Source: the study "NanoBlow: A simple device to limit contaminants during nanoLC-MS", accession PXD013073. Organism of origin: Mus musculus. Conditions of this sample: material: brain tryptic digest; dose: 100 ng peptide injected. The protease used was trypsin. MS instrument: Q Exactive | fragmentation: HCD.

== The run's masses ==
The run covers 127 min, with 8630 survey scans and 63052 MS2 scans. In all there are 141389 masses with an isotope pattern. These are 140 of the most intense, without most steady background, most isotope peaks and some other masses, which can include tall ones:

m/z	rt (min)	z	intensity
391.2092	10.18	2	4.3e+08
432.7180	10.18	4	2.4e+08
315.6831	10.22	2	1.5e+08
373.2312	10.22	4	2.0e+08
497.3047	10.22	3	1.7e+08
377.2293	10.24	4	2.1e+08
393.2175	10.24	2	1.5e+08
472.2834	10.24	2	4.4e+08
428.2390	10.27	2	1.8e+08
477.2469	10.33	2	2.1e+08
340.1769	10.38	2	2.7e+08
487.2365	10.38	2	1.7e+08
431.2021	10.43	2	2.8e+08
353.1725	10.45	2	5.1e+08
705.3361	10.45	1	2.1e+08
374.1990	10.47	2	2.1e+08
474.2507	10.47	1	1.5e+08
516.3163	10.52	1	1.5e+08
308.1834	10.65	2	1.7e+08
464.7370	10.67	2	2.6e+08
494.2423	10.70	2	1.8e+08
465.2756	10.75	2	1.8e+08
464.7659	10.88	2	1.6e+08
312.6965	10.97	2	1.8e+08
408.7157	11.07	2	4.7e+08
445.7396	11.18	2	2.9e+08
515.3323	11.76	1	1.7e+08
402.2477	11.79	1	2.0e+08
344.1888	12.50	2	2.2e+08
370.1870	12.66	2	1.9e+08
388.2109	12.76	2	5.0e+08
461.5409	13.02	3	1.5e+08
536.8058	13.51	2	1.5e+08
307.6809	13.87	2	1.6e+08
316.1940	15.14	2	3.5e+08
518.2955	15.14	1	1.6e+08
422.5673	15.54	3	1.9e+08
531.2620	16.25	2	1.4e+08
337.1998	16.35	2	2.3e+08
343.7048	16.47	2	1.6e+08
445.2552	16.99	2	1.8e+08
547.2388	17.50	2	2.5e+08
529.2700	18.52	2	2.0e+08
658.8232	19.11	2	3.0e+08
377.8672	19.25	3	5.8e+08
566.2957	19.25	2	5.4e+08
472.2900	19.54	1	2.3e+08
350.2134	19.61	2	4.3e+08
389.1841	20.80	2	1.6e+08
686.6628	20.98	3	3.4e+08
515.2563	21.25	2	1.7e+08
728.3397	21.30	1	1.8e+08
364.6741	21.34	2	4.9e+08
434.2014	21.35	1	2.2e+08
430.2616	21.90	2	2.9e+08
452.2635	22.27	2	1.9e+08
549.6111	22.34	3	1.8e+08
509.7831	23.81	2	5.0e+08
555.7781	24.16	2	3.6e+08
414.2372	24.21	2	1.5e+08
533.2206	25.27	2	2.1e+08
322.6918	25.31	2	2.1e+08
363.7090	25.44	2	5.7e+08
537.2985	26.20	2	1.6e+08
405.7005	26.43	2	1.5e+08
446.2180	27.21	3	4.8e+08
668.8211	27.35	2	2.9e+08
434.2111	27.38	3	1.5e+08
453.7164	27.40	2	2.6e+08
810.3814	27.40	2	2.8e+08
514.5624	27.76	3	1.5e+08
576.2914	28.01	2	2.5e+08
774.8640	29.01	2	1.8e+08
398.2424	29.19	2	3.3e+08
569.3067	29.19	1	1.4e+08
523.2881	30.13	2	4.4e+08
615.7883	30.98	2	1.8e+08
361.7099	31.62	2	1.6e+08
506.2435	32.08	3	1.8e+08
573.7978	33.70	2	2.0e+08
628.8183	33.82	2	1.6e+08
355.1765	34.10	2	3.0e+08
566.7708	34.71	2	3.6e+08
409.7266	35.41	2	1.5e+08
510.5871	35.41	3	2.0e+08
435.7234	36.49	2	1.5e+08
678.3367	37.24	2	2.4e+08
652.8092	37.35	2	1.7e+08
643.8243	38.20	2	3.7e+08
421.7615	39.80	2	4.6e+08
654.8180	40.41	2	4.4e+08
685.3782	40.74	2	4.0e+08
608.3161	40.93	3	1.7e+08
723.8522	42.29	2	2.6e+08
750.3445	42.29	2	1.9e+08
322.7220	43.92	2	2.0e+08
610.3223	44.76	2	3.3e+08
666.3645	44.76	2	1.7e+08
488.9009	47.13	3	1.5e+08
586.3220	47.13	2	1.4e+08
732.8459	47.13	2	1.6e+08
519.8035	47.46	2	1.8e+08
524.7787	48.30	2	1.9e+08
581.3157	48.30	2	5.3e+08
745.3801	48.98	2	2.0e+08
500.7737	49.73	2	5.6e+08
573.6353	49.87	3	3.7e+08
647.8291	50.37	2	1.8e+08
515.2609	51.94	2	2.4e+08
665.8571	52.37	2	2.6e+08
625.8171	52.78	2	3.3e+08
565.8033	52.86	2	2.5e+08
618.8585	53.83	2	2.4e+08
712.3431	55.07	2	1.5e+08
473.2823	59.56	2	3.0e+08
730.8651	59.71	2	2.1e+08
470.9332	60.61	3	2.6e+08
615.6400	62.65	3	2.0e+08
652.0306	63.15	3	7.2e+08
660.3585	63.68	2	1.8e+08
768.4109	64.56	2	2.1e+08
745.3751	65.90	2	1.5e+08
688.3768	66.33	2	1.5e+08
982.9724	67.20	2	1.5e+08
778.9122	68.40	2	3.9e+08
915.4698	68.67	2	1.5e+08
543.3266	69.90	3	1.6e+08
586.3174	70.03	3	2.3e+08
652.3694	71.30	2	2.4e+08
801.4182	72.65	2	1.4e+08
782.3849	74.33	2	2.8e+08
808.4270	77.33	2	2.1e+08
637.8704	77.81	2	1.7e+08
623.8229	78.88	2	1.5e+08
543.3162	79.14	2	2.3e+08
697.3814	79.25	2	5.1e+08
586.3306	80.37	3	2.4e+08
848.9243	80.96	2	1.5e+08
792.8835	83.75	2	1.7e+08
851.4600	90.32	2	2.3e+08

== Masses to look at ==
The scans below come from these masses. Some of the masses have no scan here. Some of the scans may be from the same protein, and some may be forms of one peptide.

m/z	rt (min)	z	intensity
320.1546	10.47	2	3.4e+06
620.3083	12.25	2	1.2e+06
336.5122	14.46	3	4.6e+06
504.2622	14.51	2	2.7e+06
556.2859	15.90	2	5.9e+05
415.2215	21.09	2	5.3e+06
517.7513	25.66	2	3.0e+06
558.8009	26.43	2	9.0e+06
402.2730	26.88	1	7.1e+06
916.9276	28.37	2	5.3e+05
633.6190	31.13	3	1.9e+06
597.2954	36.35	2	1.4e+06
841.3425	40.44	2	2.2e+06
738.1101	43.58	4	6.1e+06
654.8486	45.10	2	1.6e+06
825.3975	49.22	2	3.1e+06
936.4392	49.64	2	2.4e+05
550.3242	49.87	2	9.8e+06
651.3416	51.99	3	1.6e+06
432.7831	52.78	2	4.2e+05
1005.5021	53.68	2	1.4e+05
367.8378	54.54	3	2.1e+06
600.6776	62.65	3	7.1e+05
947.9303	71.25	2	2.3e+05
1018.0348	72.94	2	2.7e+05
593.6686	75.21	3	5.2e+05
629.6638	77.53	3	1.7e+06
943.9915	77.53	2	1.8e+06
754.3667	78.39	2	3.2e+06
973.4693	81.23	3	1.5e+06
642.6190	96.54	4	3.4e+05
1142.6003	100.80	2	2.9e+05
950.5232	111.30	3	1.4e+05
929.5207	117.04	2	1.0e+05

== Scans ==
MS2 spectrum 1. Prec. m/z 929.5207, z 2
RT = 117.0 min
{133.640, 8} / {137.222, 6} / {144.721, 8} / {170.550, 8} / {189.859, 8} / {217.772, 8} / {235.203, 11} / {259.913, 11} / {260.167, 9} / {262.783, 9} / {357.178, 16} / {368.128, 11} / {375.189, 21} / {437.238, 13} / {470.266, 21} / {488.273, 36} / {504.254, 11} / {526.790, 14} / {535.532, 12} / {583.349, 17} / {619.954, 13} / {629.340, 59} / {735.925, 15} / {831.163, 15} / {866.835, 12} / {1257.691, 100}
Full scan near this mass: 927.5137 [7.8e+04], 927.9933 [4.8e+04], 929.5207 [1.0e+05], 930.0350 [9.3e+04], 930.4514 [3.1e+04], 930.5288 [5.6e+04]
Shortlist: no peptide assigned

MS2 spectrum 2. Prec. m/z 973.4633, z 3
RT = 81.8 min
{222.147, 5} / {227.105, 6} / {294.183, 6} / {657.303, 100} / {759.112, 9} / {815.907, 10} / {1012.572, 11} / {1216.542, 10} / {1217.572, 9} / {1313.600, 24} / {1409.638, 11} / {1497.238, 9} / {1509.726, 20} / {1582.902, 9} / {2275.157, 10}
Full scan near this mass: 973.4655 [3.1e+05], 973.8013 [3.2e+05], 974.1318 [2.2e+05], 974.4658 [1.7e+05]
Shortlist:
1. LLSQEEGEYFNVPVPPEGSEGNEELR (0.35)
Annotated peaks:
227.105 internal-PE
294.183 internal-PVP
657.303 y12^2+
1216.542 y11
1313.600 y12
1409.638 b12
1509.726 y14

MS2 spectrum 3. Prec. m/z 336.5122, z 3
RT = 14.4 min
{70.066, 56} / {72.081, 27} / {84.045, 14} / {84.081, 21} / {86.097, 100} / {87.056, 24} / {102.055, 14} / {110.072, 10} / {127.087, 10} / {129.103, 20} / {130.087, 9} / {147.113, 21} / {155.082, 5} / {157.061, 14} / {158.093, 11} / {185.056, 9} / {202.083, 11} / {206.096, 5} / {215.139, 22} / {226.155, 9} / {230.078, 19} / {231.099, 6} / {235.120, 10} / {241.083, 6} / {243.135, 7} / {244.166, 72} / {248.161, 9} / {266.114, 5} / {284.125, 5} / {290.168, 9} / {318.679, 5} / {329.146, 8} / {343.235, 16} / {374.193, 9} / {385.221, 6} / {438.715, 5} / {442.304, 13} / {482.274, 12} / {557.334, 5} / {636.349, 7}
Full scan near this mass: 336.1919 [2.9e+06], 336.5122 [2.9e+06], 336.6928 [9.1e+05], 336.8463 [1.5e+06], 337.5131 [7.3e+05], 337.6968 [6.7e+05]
Shortlist:
1. LEEGPPHTK (0.99)
Annotated peaks:
70.066 Imm-P
84.045 Imm-E-H2O
84.081 Imm-K-NH3
86.097 Imm-L/I
102.055 Imm-E
110.072 Imm-H
127.087 internal-GP-CO
129.103 y1-H2O
130.087 y1-NH3
147.113 y1
155.082 internal-GP
215.139 a2
235.120 internal-PH
243.135 b2
248.161 y2
266.114 internal-EGP-H2O
284.125 internal-EGP
290.168 y5^2+
318.679 y6^2+
374.193 y7-H2O^2+
385.221 y3
438.715 y8-H2O^2+
482.274 y4
636.349 y6

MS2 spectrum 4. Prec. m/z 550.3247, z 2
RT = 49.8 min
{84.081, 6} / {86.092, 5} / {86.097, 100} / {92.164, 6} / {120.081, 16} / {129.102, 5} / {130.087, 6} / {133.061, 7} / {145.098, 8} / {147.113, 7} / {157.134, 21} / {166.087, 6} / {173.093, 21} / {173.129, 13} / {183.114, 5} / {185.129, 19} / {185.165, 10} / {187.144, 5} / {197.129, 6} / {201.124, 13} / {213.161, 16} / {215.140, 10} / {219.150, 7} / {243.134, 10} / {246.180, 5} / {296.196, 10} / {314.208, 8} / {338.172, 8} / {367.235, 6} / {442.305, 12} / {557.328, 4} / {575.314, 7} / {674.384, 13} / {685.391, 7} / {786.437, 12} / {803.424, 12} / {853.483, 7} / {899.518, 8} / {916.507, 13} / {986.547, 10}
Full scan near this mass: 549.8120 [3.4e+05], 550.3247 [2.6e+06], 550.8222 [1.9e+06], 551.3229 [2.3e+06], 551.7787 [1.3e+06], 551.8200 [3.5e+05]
Shortlist:
1. LSLTQDPVVK (0.99)
Annotated peaks:
84.081 Imm-K-NH3
86.097 Imm-L/I
129.102 y1-H2O
130.087 y1-NH3
147.113 y1
173.129 a2
183.114 b2-H2O
187.144 internal-LT-CO
197.129 internal-PV
201.124 b2
215.140 internal-LT
246.180 y2
296.196 b3-H2O
314.208 b3
442.305 y4
557.328 y5
685.391 y6
786.437 y7
899.518 y8
986.547 y9

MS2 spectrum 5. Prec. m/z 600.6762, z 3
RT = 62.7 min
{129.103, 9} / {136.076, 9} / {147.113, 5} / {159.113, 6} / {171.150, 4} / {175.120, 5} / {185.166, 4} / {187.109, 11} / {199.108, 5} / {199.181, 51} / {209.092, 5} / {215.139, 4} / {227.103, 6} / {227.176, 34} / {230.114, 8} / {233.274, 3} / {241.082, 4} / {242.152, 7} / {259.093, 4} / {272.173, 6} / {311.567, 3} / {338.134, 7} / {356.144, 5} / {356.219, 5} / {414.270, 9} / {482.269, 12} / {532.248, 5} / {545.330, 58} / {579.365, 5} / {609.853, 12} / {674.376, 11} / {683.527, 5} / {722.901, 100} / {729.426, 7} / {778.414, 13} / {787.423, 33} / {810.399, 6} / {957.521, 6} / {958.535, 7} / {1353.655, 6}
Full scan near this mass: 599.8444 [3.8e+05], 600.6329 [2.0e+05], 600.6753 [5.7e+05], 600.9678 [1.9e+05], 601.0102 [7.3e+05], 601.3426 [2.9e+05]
Shortlist:
1. LLEPEEPGLSRPPLPR (0.99)
Annotated peaks:
175.120 y1
199.108 internal-EP-CO
199.181 a2
209.092 internal-EP-H2O
227.103 internal-EP
227.176 b2
241.082 internal-EE-H2O
259.093 internal-EE
272.173 y2
338.134 internal-EPE-H2O
356.144 internal-EPE
356.219 b3
482.269 y13^3+
545.330 y10^2+
579.365 y5
609.853 y11^2+
674.376 y12^2+
722.901 y13^2+
778.414 y14-H2O^2+
787.423 y14^2+

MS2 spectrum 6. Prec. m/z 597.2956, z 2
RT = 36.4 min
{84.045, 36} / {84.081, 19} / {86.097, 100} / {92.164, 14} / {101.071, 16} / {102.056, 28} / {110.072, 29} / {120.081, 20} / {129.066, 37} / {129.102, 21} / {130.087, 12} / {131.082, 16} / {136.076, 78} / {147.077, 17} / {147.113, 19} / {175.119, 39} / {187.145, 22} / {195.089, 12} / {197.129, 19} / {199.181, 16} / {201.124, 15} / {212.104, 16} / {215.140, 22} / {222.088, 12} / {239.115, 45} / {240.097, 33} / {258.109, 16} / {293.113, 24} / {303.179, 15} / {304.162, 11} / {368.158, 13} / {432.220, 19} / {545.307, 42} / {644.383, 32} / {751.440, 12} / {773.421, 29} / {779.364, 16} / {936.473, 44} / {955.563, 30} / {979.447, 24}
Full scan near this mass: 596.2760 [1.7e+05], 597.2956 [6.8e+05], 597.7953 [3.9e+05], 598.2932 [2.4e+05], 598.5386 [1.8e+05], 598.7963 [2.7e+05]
Shortlist:
1. EQYEVLQER (0.99)
Annotated peaks:
84.045 Imm-E-H2O
86.097 Imm-L/I
101.071 Imm-Q
102.056 a1
136.076 Imm-Y
175.119 y1
240.097 b2-H2O
258.109 b2
293.113 internal-YE
304.162 y2
432.220 y3
545.307 y4
644.383 y5
773.421 y6
936.473 y7

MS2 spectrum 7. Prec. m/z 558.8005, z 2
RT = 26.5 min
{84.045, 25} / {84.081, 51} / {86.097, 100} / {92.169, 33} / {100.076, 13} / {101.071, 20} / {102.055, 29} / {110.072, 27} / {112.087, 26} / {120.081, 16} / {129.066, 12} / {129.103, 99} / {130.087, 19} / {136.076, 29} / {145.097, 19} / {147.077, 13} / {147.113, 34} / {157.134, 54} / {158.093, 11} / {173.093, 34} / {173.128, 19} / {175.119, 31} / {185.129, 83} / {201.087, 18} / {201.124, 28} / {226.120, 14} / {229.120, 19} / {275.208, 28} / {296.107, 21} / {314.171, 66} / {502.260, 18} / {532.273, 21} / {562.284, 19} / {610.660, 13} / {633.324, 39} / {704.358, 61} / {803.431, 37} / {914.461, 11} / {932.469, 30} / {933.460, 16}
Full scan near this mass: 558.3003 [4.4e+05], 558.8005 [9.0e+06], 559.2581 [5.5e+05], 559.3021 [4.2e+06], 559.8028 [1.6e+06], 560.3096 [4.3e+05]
Shortlist: no confident match

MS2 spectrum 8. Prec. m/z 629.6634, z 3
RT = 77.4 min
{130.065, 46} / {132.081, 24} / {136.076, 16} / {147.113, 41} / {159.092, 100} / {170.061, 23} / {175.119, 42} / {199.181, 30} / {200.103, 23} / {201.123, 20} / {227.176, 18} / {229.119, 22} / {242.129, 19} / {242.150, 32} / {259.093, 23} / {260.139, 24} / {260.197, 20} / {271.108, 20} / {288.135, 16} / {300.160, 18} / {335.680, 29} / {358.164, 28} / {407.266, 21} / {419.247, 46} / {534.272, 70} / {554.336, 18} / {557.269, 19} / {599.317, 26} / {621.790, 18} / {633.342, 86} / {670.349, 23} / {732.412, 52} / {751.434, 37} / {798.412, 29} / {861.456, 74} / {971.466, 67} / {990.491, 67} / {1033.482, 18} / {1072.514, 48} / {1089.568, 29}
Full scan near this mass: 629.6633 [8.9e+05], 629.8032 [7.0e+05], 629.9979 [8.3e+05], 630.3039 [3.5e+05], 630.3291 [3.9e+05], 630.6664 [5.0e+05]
Shortlist:
1. LQQTQAQVEEVVDIMR (0.99)
Annotated peaks:
175.119 y1
200.103 internal-QA
201.123 internal-VE-CO
229.119 internal-VE
242.150 b2
259.093 internal-EE
358.164 internal-VEE
419.247 y3
534.272 y4
599.317 b5
633.342 y5
670.349 b6
732.412 y6
798.412 b7
861.456 y7
990.491 y8
1089.568 y9
Probable co-eluting peptide: WTGDNMFFIK [z=2] - y1 147.113, y2 260.197, b2 288.135, y3 407.266, y4 554.336, y8 971.466, y9 1072.514

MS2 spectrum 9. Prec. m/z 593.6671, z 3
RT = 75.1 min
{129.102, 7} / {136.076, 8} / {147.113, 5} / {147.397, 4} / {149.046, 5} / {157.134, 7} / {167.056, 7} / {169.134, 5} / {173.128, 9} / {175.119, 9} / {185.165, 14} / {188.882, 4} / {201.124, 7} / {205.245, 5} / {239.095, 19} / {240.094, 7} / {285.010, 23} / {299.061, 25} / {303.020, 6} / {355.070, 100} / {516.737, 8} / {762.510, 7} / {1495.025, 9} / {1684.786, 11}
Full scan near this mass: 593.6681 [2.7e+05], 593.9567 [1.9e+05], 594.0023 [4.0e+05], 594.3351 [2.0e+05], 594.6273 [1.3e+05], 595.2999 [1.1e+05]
Shortlist: no reliable match

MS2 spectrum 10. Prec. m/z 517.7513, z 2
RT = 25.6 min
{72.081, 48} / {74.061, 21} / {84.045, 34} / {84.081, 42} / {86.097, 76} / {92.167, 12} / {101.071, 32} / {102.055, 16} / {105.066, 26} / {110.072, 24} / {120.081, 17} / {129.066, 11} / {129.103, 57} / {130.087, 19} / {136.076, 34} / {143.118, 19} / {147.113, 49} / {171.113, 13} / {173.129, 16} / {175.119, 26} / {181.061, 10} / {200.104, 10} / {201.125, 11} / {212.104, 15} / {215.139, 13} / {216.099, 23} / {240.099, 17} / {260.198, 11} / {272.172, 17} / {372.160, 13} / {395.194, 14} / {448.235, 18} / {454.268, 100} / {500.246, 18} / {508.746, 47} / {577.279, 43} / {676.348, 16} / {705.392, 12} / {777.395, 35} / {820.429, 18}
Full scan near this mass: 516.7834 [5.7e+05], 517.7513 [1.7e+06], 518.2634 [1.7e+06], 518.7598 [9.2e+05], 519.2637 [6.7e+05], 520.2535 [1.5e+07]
Shortlist:
1. QETVEC[Carbamidomethyl]LR (0.99)
Annotated peaks:
72.081 Imm-V
74.061 Imm-T
84.045 Imm-E-H2O
86.097 Imm-L/I
101.071 a1
102.055 Imm-E
175.119 y1
240.099 b2-H2O
448.235 y3
508.746 parent-H2O^2+
577.279 y4
676.348 y5
777.395 y6

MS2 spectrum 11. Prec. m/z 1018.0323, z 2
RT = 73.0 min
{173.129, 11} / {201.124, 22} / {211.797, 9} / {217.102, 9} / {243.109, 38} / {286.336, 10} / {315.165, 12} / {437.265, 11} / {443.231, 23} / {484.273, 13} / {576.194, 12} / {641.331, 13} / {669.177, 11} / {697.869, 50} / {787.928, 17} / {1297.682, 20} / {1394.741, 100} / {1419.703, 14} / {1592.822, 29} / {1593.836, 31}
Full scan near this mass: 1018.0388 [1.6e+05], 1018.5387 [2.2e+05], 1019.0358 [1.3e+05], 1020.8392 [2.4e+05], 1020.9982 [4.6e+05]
Shortlist:
1. SLNQPTPPPMPILSQSEAK (0.90)
Annotated peaks:
173.129 a2
201.124 b2
243.109 internal-NQ
315.165 b3
443.231 b4
641.331 b6
697.869 y13^2+
787.928 y15-H2O^2+
1297.682 y12
1394.741 y13
1592.822 y15
1593.836 y15 13C

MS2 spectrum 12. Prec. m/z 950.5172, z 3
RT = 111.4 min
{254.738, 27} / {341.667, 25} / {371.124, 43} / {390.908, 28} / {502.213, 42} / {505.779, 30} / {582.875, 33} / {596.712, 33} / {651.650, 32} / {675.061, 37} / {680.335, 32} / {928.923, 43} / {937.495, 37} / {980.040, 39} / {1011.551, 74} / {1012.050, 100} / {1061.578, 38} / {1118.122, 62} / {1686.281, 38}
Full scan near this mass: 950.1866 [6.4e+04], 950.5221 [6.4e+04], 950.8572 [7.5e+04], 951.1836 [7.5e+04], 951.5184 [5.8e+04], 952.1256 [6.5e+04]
Shortlist:
1. EDGSIIIVPATQTAIVQ[Deamidated]LLQGEHM[Oxidation]LR (0.20)
2. EDGSIIIVPATQTAIVQLLQ[Deamidated]GEHM[Oxidation]LR (0.15)
3. EDGSIIIVPATQ[Deamidated]TAIVQLLQGEHM[Oxidation]LR (0.15)
Positional isomers that this scan does not fully resolve.
Annotated peaks (top candidate):
371.124 b4-H2O
502.213 b5
980.040 y18-CH4SO^2+
1012.050 y18^2+
1061.578 y19^2+
1118.122 y20^2+

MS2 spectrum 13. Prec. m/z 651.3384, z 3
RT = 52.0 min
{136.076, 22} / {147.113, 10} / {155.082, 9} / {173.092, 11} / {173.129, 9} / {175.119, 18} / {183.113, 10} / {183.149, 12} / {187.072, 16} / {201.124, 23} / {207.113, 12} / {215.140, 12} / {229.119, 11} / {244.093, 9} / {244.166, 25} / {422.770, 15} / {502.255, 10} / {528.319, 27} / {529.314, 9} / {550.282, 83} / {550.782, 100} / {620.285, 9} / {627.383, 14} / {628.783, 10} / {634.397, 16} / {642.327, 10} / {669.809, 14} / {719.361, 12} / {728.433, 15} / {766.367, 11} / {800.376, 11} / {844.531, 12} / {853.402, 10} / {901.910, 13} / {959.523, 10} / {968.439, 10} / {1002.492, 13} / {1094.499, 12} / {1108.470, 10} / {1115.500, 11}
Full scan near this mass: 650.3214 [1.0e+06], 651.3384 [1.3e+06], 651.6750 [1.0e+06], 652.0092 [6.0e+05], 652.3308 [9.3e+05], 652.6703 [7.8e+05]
Shortlist:
1. SKELDNFC[Carbamidomethyl]NPIVYKPK (0.75)
Annotated peaks:
136.076 Imm-Y
147.113 y1
173.092 b3^2+
244.166 y2
422.770 y7^2+
634.397 y5
844.531 y7
1108.470 b9

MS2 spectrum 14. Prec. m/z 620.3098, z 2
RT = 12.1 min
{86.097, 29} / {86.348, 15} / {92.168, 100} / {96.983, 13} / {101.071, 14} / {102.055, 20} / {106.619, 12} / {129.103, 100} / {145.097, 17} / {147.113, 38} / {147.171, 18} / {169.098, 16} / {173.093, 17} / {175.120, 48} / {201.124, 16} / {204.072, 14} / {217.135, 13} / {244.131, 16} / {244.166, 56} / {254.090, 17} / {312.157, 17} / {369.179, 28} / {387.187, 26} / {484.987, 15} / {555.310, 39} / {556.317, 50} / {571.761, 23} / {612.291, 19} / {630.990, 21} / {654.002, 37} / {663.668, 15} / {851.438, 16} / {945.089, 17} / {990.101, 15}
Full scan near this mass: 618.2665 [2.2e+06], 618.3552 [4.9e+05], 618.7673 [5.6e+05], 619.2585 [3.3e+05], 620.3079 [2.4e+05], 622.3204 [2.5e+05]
Shortlist: none found

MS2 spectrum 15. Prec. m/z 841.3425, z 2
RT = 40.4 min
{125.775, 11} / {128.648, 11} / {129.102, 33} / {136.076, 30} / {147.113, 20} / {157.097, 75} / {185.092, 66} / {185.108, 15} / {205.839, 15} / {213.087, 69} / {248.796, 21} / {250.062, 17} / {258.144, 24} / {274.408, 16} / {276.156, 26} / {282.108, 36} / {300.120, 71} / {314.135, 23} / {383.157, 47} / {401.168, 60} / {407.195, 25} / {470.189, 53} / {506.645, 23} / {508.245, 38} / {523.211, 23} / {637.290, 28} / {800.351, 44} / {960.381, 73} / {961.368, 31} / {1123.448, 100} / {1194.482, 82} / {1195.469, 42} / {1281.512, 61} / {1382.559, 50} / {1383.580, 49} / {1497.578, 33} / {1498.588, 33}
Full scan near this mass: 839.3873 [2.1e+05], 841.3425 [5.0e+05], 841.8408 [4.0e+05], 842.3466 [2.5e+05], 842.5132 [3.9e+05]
Shortlist:
1. SPDTSAYC[Carbamidomethyl]YETMEK (0.99)
Annotated peaks:
129.102 y1-H2O
136.076 Imm-Y
147.113 y1
157.097 a2
185.092 b2
213.087 internal-PD
258.144 y2-H2O
276.156 y2
282.108 b3-H2O
300.120 b3
314.135 internal-PDT
383.157 b4-H2O
401.168 b4
407.195 y3
470.189 b5-H2O
508.245 y4
637.290 y5
800.351 y6
960.381 y7
1123.448 y8
1194.482 y9
1281.512 y10
1382.559 y11
1497.578 y12
1498.588 y12 13C

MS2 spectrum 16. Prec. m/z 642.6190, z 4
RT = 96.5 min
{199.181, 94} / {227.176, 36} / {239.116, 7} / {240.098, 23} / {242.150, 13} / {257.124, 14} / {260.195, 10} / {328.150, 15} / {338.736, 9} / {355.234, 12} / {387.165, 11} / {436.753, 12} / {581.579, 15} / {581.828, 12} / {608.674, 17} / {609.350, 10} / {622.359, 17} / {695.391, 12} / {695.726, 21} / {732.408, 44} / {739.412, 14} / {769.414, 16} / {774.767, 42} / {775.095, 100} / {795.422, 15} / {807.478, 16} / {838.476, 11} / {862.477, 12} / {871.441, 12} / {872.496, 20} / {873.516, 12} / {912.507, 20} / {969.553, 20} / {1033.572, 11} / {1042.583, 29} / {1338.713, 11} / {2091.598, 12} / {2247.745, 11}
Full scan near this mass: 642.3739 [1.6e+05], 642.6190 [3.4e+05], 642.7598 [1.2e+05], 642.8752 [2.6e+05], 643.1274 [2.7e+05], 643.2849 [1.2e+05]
Shortlist:
1. LIQQFLTLRPDQQLHIFNTLK with an M+1 precursor (0.70)
2. LIQQFLTLRPDQQ[Deamidated]LHIFNTLK (0.05)
3. LIQQFLTLRPDQ[Deamidated]QLHIFNTLK (0.05)
4. LIQQ[Deamidated]FLTLRPDQQLHIFNTLK (0.05)
Annotated peaks (top candidate):
199.181 a2
227.176 b2
260.195 y2
355.234 b3
436.753 y7^2+
608.674 y15^3+
622.359 y5
695.391 y17^3+
695.726 y17^3+ 13C
872.496 y7
912.507 y15^2+
1033.572 y17-H2O^2+
1042.583 y17^2+
1338.713 y11-H2O

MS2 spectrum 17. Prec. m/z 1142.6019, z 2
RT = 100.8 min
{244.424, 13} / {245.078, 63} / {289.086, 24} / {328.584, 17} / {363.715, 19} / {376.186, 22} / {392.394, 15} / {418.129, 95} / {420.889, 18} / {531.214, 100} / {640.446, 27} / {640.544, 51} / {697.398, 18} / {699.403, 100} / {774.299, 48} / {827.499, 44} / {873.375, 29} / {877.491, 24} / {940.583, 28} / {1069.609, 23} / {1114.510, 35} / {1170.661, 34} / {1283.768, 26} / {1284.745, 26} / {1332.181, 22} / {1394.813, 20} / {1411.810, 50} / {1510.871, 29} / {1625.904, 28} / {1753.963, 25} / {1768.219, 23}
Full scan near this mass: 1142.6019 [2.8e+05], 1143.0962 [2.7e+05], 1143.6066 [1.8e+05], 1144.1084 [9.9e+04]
Shortlist:
1. [Acetyl]-MDELQDVQLTEIKPLLNDK (0.99)
Annotated peaks:
245.078 internal-DE
289.086 b2
376.186 y3
418.129 b3
531.214 b4
697.398 y12-H2O^2+
699.403 y6
774.299 b6
827.499 y7
873.375 b7
877.491 y15^2+
940.583 y8
1069.609 y9
1114.510 b9
1170.661 y10
1283.768 y11
1394.813 y12-NH3
1411.810 y12
1510.871 y13
1625.904 y14
1753.963 y15

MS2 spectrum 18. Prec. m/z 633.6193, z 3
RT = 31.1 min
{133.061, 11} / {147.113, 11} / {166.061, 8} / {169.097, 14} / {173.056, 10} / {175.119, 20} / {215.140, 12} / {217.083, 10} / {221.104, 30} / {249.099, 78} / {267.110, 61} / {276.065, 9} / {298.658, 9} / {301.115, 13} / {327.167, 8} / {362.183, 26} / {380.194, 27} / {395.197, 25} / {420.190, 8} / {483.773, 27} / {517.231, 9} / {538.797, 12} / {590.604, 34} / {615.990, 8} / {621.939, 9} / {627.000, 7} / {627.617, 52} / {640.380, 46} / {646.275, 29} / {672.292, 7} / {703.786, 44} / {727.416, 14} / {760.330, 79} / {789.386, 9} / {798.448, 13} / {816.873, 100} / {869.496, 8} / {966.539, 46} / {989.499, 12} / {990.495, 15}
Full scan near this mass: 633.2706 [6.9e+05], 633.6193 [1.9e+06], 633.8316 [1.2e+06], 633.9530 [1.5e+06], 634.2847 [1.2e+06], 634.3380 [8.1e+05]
Shortlist:
1. EHLLDEEEDEEEARR (0.99)
Annotated peaks:
175.119 y1
249.099 b2-H2O
267.110 b2
362.183 b3-H2O
380.194 b3
395.197 y6^2+
517.231 y8^2+
590.604 y14^3+
627.617 parent-H2O^3+
646.275 y10^2+
703.786 y11^2+
760.330 y12^2+
789.386 y6
816.873 y13^2+
Probable co-eluting peptide: GDQPAASPGPTLR [z=2] - b2 173.056, b3 301.115, y6 640.380, y7 727.416, y8 798.448, y10 966.539

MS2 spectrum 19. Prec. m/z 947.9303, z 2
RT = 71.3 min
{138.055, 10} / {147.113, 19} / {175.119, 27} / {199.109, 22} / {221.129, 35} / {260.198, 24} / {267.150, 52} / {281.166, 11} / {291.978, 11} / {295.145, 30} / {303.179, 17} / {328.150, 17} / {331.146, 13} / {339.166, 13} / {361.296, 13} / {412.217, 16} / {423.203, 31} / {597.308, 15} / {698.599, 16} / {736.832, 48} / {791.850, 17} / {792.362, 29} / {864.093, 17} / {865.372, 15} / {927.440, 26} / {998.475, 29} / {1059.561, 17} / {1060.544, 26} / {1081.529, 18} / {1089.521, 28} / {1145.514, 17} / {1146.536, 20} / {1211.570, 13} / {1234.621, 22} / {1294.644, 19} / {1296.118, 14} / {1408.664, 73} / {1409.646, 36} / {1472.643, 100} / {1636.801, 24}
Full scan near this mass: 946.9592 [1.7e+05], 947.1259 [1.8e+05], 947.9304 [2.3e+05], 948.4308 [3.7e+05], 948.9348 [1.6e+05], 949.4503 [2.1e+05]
Shortlist:
1. FFQPTEM[Oxidation]ASQDFFQR (0.99)
Annotated peaks:
175.119 y1
199.109 internal-PT
267.150 a2
295.145 b2
303.179 y2
328.150 internal-PTE
423.203 b3
597.308 y4
736.832 y12^2+
791.850 y13-H2O^2+
865.372 y14-H2O^2+
927.440 y7
998.475 y8
1145.514 y9
1472.643 y12

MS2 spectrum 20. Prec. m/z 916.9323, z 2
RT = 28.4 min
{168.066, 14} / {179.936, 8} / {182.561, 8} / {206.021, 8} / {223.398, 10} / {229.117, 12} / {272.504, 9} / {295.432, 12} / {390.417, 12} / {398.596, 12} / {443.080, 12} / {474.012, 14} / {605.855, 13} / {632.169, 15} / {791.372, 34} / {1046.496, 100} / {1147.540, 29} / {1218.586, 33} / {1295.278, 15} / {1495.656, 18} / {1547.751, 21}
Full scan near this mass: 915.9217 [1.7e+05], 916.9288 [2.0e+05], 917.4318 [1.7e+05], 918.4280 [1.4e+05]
Shortlist:
1. VEGSNGAATPSAPVC[Carbamidomethyl]GSGSK (0.90)
Annotated peaks:
229.117 b2
791.372 y8
1046.496 y11
1147.540 y12
1218.586 y13

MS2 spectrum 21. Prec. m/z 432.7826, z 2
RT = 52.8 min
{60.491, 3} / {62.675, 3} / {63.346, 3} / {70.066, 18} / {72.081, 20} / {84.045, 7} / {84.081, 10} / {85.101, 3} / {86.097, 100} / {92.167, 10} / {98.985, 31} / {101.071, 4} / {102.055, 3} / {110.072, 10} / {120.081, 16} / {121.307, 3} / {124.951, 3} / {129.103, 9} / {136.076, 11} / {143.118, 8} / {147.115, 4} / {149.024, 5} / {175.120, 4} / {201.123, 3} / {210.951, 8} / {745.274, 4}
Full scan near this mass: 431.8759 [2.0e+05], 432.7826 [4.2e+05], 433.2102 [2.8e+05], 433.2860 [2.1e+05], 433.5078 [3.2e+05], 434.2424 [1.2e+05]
Shortlist: no reliable match

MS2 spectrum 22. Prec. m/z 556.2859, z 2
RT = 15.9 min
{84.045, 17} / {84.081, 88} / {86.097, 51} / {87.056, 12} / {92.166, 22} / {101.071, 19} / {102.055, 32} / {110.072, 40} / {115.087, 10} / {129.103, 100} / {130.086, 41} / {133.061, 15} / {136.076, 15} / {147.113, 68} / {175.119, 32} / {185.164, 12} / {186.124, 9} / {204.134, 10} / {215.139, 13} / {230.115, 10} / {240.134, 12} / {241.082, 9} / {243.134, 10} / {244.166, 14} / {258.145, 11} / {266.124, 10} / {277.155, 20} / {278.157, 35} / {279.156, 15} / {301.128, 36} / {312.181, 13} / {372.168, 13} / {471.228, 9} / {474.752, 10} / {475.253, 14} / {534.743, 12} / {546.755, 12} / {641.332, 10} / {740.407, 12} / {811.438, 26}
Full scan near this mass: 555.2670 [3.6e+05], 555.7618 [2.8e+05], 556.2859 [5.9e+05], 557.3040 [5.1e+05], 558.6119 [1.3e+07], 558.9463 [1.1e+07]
Shortlist:
1. YHAVISEHR (0.99)
Annotated peaks:
84.045 Imm-E-H2O
86.097 Imm-L/I
102.055 Imm-E
110.072 Imm-H
136.076 Imm-Y
175.119 y1
301.128 b2
312.181 y2
372.168 b3
471.228 b4
474.752 y8^2+
641.332 y5
740.407 y6
811.438 y7

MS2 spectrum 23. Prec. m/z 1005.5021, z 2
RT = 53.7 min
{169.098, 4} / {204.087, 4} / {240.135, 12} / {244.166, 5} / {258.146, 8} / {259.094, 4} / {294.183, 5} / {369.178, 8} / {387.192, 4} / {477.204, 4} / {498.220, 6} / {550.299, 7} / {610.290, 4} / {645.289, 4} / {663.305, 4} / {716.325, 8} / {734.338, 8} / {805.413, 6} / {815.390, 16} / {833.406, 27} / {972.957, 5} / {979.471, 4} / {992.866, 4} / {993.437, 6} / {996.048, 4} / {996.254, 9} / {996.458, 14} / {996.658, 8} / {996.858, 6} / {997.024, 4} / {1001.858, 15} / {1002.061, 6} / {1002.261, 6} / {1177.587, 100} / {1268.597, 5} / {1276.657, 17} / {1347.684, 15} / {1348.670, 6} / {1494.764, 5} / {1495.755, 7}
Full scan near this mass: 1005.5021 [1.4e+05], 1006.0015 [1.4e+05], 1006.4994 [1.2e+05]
Shortlist:
1. EKEEFAVPENSTVQQFK (0.99)
Annotated peaks:
240.135 b2-H2O
258.146 b2
259.094 internal-EE
294.183 y2
369.178 b3-H2O
387.192 b3
498.220 b4-H2O
550.299 y4
645.289 b5-H2O
663.305 b5
716.325 b6-H2O
734.338 b6
805.413 a7
815.390 b7-H2O
833.406 b7
1177.587 y10
1276.657 y11
1347.684 y12
1494.764 y13
1495.755 y13 13C

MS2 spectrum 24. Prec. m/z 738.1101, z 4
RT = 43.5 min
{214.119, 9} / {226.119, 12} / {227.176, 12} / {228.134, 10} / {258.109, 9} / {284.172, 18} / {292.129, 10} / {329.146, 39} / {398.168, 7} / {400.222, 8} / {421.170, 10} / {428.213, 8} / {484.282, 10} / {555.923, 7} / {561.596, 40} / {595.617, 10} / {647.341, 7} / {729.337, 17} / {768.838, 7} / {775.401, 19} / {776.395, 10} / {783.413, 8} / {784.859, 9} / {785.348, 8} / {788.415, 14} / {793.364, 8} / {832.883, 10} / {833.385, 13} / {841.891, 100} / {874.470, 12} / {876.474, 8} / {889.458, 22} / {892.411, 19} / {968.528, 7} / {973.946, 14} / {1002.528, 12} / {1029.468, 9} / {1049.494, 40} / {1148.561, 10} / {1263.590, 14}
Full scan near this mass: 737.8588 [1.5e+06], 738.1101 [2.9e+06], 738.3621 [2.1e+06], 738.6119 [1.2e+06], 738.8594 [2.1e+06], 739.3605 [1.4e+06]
Shortlist:
1. ILQEYQVQYTPQGDSDDGKGNQTVHK with an M+1 precursor (0.90)
Annotated peaks:
226.119 internal-PQ
227.176 b2
228.134 internal-QV
258.109 internal-QE
284.172 y2
292.129 internal-YQ
398.168 internal-PQGD
421.170 internal-QEY
484.282 b4
561.596 y16^3+
647.341 b5
729.337 y14^2+
775.401 b6
783.413 y7
784.859 y15-NH3^2+
793.364 y15^2+
832.883 y16-H2O^2+
833.385 y16-NH3^2+
841.891 y16^2+
874.470 b7
892.411 y17^2+
968.528 y9
973.946 y18^2+
1002.528 b8
1029.468 y19-NH3^2+
1148.561 b9-NH3

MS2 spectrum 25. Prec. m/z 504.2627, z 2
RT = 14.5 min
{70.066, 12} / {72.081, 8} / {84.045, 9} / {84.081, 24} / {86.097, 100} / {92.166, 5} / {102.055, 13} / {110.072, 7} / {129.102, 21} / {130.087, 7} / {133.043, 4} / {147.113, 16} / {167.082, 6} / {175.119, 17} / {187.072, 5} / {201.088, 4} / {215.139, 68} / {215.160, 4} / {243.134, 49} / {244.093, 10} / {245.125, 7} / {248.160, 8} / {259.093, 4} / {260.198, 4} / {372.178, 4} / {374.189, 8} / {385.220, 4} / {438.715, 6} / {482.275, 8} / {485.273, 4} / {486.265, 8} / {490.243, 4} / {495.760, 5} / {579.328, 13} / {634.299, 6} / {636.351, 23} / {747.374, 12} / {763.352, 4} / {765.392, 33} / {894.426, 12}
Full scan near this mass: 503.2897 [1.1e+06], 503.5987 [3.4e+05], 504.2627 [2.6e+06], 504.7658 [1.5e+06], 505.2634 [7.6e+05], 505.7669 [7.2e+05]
Same neutral mass as scan 3, at another charge and at about the same time. Recurring here: that scan's b2, y1, y2, y3, y4 and y6.
Shortlist:
1. LEEGPPHTK (0.99)
Annotated peaks:
70.066 Imm-P
84.045 Imm-E-H2O
84.081 Imm-K-NH3
86.097 Imm-L/I
102.055 Imm-E
110.072 Imm-H
129.102 y1-H2O
130.087 y1-NH3
147.113 y1
187.072 internal-EG
215.139 a2
243.134 b2
248.160 y2
259.093 internal-EE
372.178 b3
374.189 y7-H2O^2+
385.220 y3
438.715 y8-H2O^2+
482.275 y4
579.328 y5
636.351 y6
747.374 y7-H2O
765.392 y7
894.426 y8

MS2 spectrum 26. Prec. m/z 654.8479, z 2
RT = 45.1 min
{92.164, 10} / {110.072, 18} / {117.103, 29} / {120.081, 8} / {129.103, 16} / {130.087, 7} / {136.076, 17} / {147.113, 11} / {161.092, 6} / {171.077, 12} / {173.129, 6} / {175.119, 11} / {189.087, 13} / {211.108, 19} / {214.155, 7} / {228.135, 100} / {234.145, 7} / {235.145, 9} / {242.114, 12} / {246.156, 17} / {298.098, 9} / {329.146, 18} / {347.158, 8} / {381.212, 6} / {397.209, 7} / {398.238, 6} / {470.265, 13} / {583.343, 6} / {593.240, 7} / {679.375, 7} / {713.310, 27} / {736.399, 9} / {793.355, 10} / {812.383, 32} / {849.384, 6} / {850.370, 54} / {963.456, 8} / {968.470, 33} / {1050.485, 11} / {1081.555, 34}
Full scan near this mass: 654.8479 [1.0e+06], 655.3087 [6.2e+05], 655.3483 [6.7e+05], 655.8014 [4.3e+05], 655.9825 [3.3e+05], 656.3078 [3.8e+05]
Shortlist:
1. VQIGVVGGSDYSK (0.99)
Annotated peaks:
129.103 y1-H2O
130.087 y1-NH3
136.076 Imm-Y
147.113 y1
211.108 b2-NH3
228.135 b2
234.145 y2
381.212 b4-NH3
397.209 y3
398.238 b4
713.310 y7
812.383 y8
968.470 y10
1081.555 y11

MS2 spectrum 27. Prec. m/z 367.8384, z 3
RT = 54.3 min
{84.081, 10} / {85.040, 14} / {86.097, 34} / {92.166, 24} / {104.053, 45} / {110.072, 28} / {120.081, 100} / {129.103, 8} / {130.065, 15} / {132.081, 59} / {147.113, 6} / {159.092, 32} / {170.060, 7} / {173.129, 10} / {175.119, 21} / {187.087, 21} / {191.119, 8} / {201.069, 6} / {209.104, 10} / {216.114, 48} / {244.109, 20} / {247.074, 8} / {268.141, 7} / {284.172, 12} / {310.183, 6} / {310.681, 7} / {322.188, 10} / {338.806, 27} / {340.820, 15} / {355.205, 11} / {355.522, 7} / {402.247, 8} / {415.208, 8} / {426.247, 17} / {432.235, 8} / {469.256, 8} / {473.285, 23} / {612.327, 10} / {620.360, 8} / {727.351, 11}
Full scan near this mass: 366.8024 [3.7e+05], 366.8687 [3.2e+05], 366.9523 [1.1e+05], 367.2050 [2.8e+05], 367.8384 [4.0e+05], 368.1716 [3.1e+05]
Shortlist:
1. GWMDWAAHK (0.99)
Annotated peaks:
84.081 Imm-K-NH3
104.053 Imm-M
110.072 Imm-H
129.103 y1-H2O
147.113 y1
159.092 Imm-W
216.114 a2
244.109 b2
284.172 y2
355.205 y3
426.247 y4
612.327 y5
727.351 y6

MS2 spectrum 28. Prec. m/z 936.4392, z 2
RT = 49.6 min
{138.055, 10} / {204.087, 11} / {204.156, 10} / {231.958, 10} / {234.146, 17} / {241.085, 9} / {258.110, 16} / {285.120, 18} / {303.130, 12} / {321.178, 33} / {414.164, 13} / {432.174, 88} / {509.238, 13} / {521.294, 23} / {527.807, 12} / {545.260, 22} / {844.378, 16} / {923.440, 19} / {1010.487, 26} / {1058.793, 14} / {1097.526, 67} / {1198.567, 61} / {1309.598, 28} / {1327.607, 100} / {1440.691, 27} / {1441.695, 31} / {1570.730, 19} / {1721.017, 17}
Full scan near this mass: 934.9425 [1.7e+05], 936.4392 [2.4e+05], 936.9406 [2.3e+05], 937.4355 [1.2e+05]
Shortlist:
1. SSQEIETSSC[Carbamidomethyl]LESLSSK (0.99)
Annotated peaks:
234.146 y2
258.110 internal-QE
285.120 b3-H2O
303.130 b3
321.178 y3
414.164 b4-H2O
432.174 b4
521.294 y5
545.260 b5
844.378 b8-H2O
1010.487 y9
1097.526 y10
1198.567 y11
1309.598 y12-H2O
1327.607 y12
1440.691 y13
1441.695 y13 13C

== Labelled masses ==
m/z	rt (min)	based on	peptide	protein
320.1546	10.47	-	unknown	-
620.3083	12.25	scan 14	unknown	-
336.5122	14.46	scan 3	LEEGPPHTK	Slc12a5 (or a close relative)
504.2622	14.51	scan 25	LEEGPPHTK	Slc12a5 (or a close relative)
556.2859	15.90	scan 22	YHAVISEHR	Ccdc127
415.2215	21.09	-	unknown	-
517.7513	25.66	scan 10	QETVEC[Carbamidomethyl]LR	Camk2g
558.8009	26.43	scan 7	unknown	-
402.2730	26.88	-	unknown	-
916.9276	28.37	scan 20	VEGSNGAATPSAPVC[Carbamidomethyl]GSGSK	Srcin1
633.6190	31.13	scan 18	EHLLDEEEDEEEARR	Wdr7
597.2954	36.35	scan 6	EQYEVLQER	Macf1
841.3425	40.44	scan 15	SPDTSAYC[Carbamidomethyl]YETMEK	Map1b
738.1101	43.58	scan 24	ILQEYQVQYTPQGDSDDGKGNQTVHK with an M+1 precursor	Gls
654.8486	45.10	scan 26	VQIGVVGGSDYSK	Pmm1
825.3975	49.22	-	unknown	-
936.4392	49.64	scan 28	SSQEIETSSC[Carbamidomethyl]LESLSSK	Sipa1l1
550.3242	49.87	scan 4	LSLTQDPVVK	Hspa4l
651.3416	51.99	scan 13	SKELDNFC[Carbamidomethyl]NPIVYKPK (uncertain)	Hspa4l, if the peptide is right
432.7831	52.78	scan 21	unknown	-
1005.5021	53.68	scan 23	EKEEFAVPENSTVQQFK	Ubqln2
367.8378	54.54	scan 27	GWMDWAAHK	Ndrg2
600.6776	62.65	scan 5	LLEPEEPGLSRPPLPR	Afdn
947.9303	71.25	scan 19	FFQPTEM[Oxidation]ASQDFFQR	Ap2a2
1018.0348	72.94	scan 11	SLNQPTPPPMPILSQSEAK	Macf1
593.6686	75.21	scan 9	unknown	-
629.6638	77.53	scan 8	LQQTQAQVEEVVDIMR	Vamp1
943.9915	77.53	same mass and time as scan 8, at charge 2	LQQTQAQVEEVVDIMR	Vamp1
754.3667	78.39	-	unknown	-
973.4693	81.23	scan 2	LLSQEEGEYFNVPVPPEGSEGNEELR (only a guess)	Prkcb, if the peptide is right
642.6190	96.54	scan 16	LIQQFLTLRPDQQLHIFNTLK with an M+1 precursor (modification uncertain)	Cds2
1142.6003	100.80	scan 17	[Acetyl]-MDELQDVQLTEIKPLLNDK	Ndrg3
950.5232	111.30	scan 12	EDGSIIIVPATQTAIVQ[Deamidated]LLQGEHM[Oxidation]LR (only a guess)	Wdr7, if the peptide is right
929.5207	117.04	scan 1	unknown	-

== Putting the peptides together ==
- Scans 6 and 11: 2 peptides of Microtubule-actin cross-linking factor 1, isoforms 1/2/3/4 (Macf1, Q9QXZ0). These scans cover residues 3669-3677 and 6923-6941 of its 7354 residues.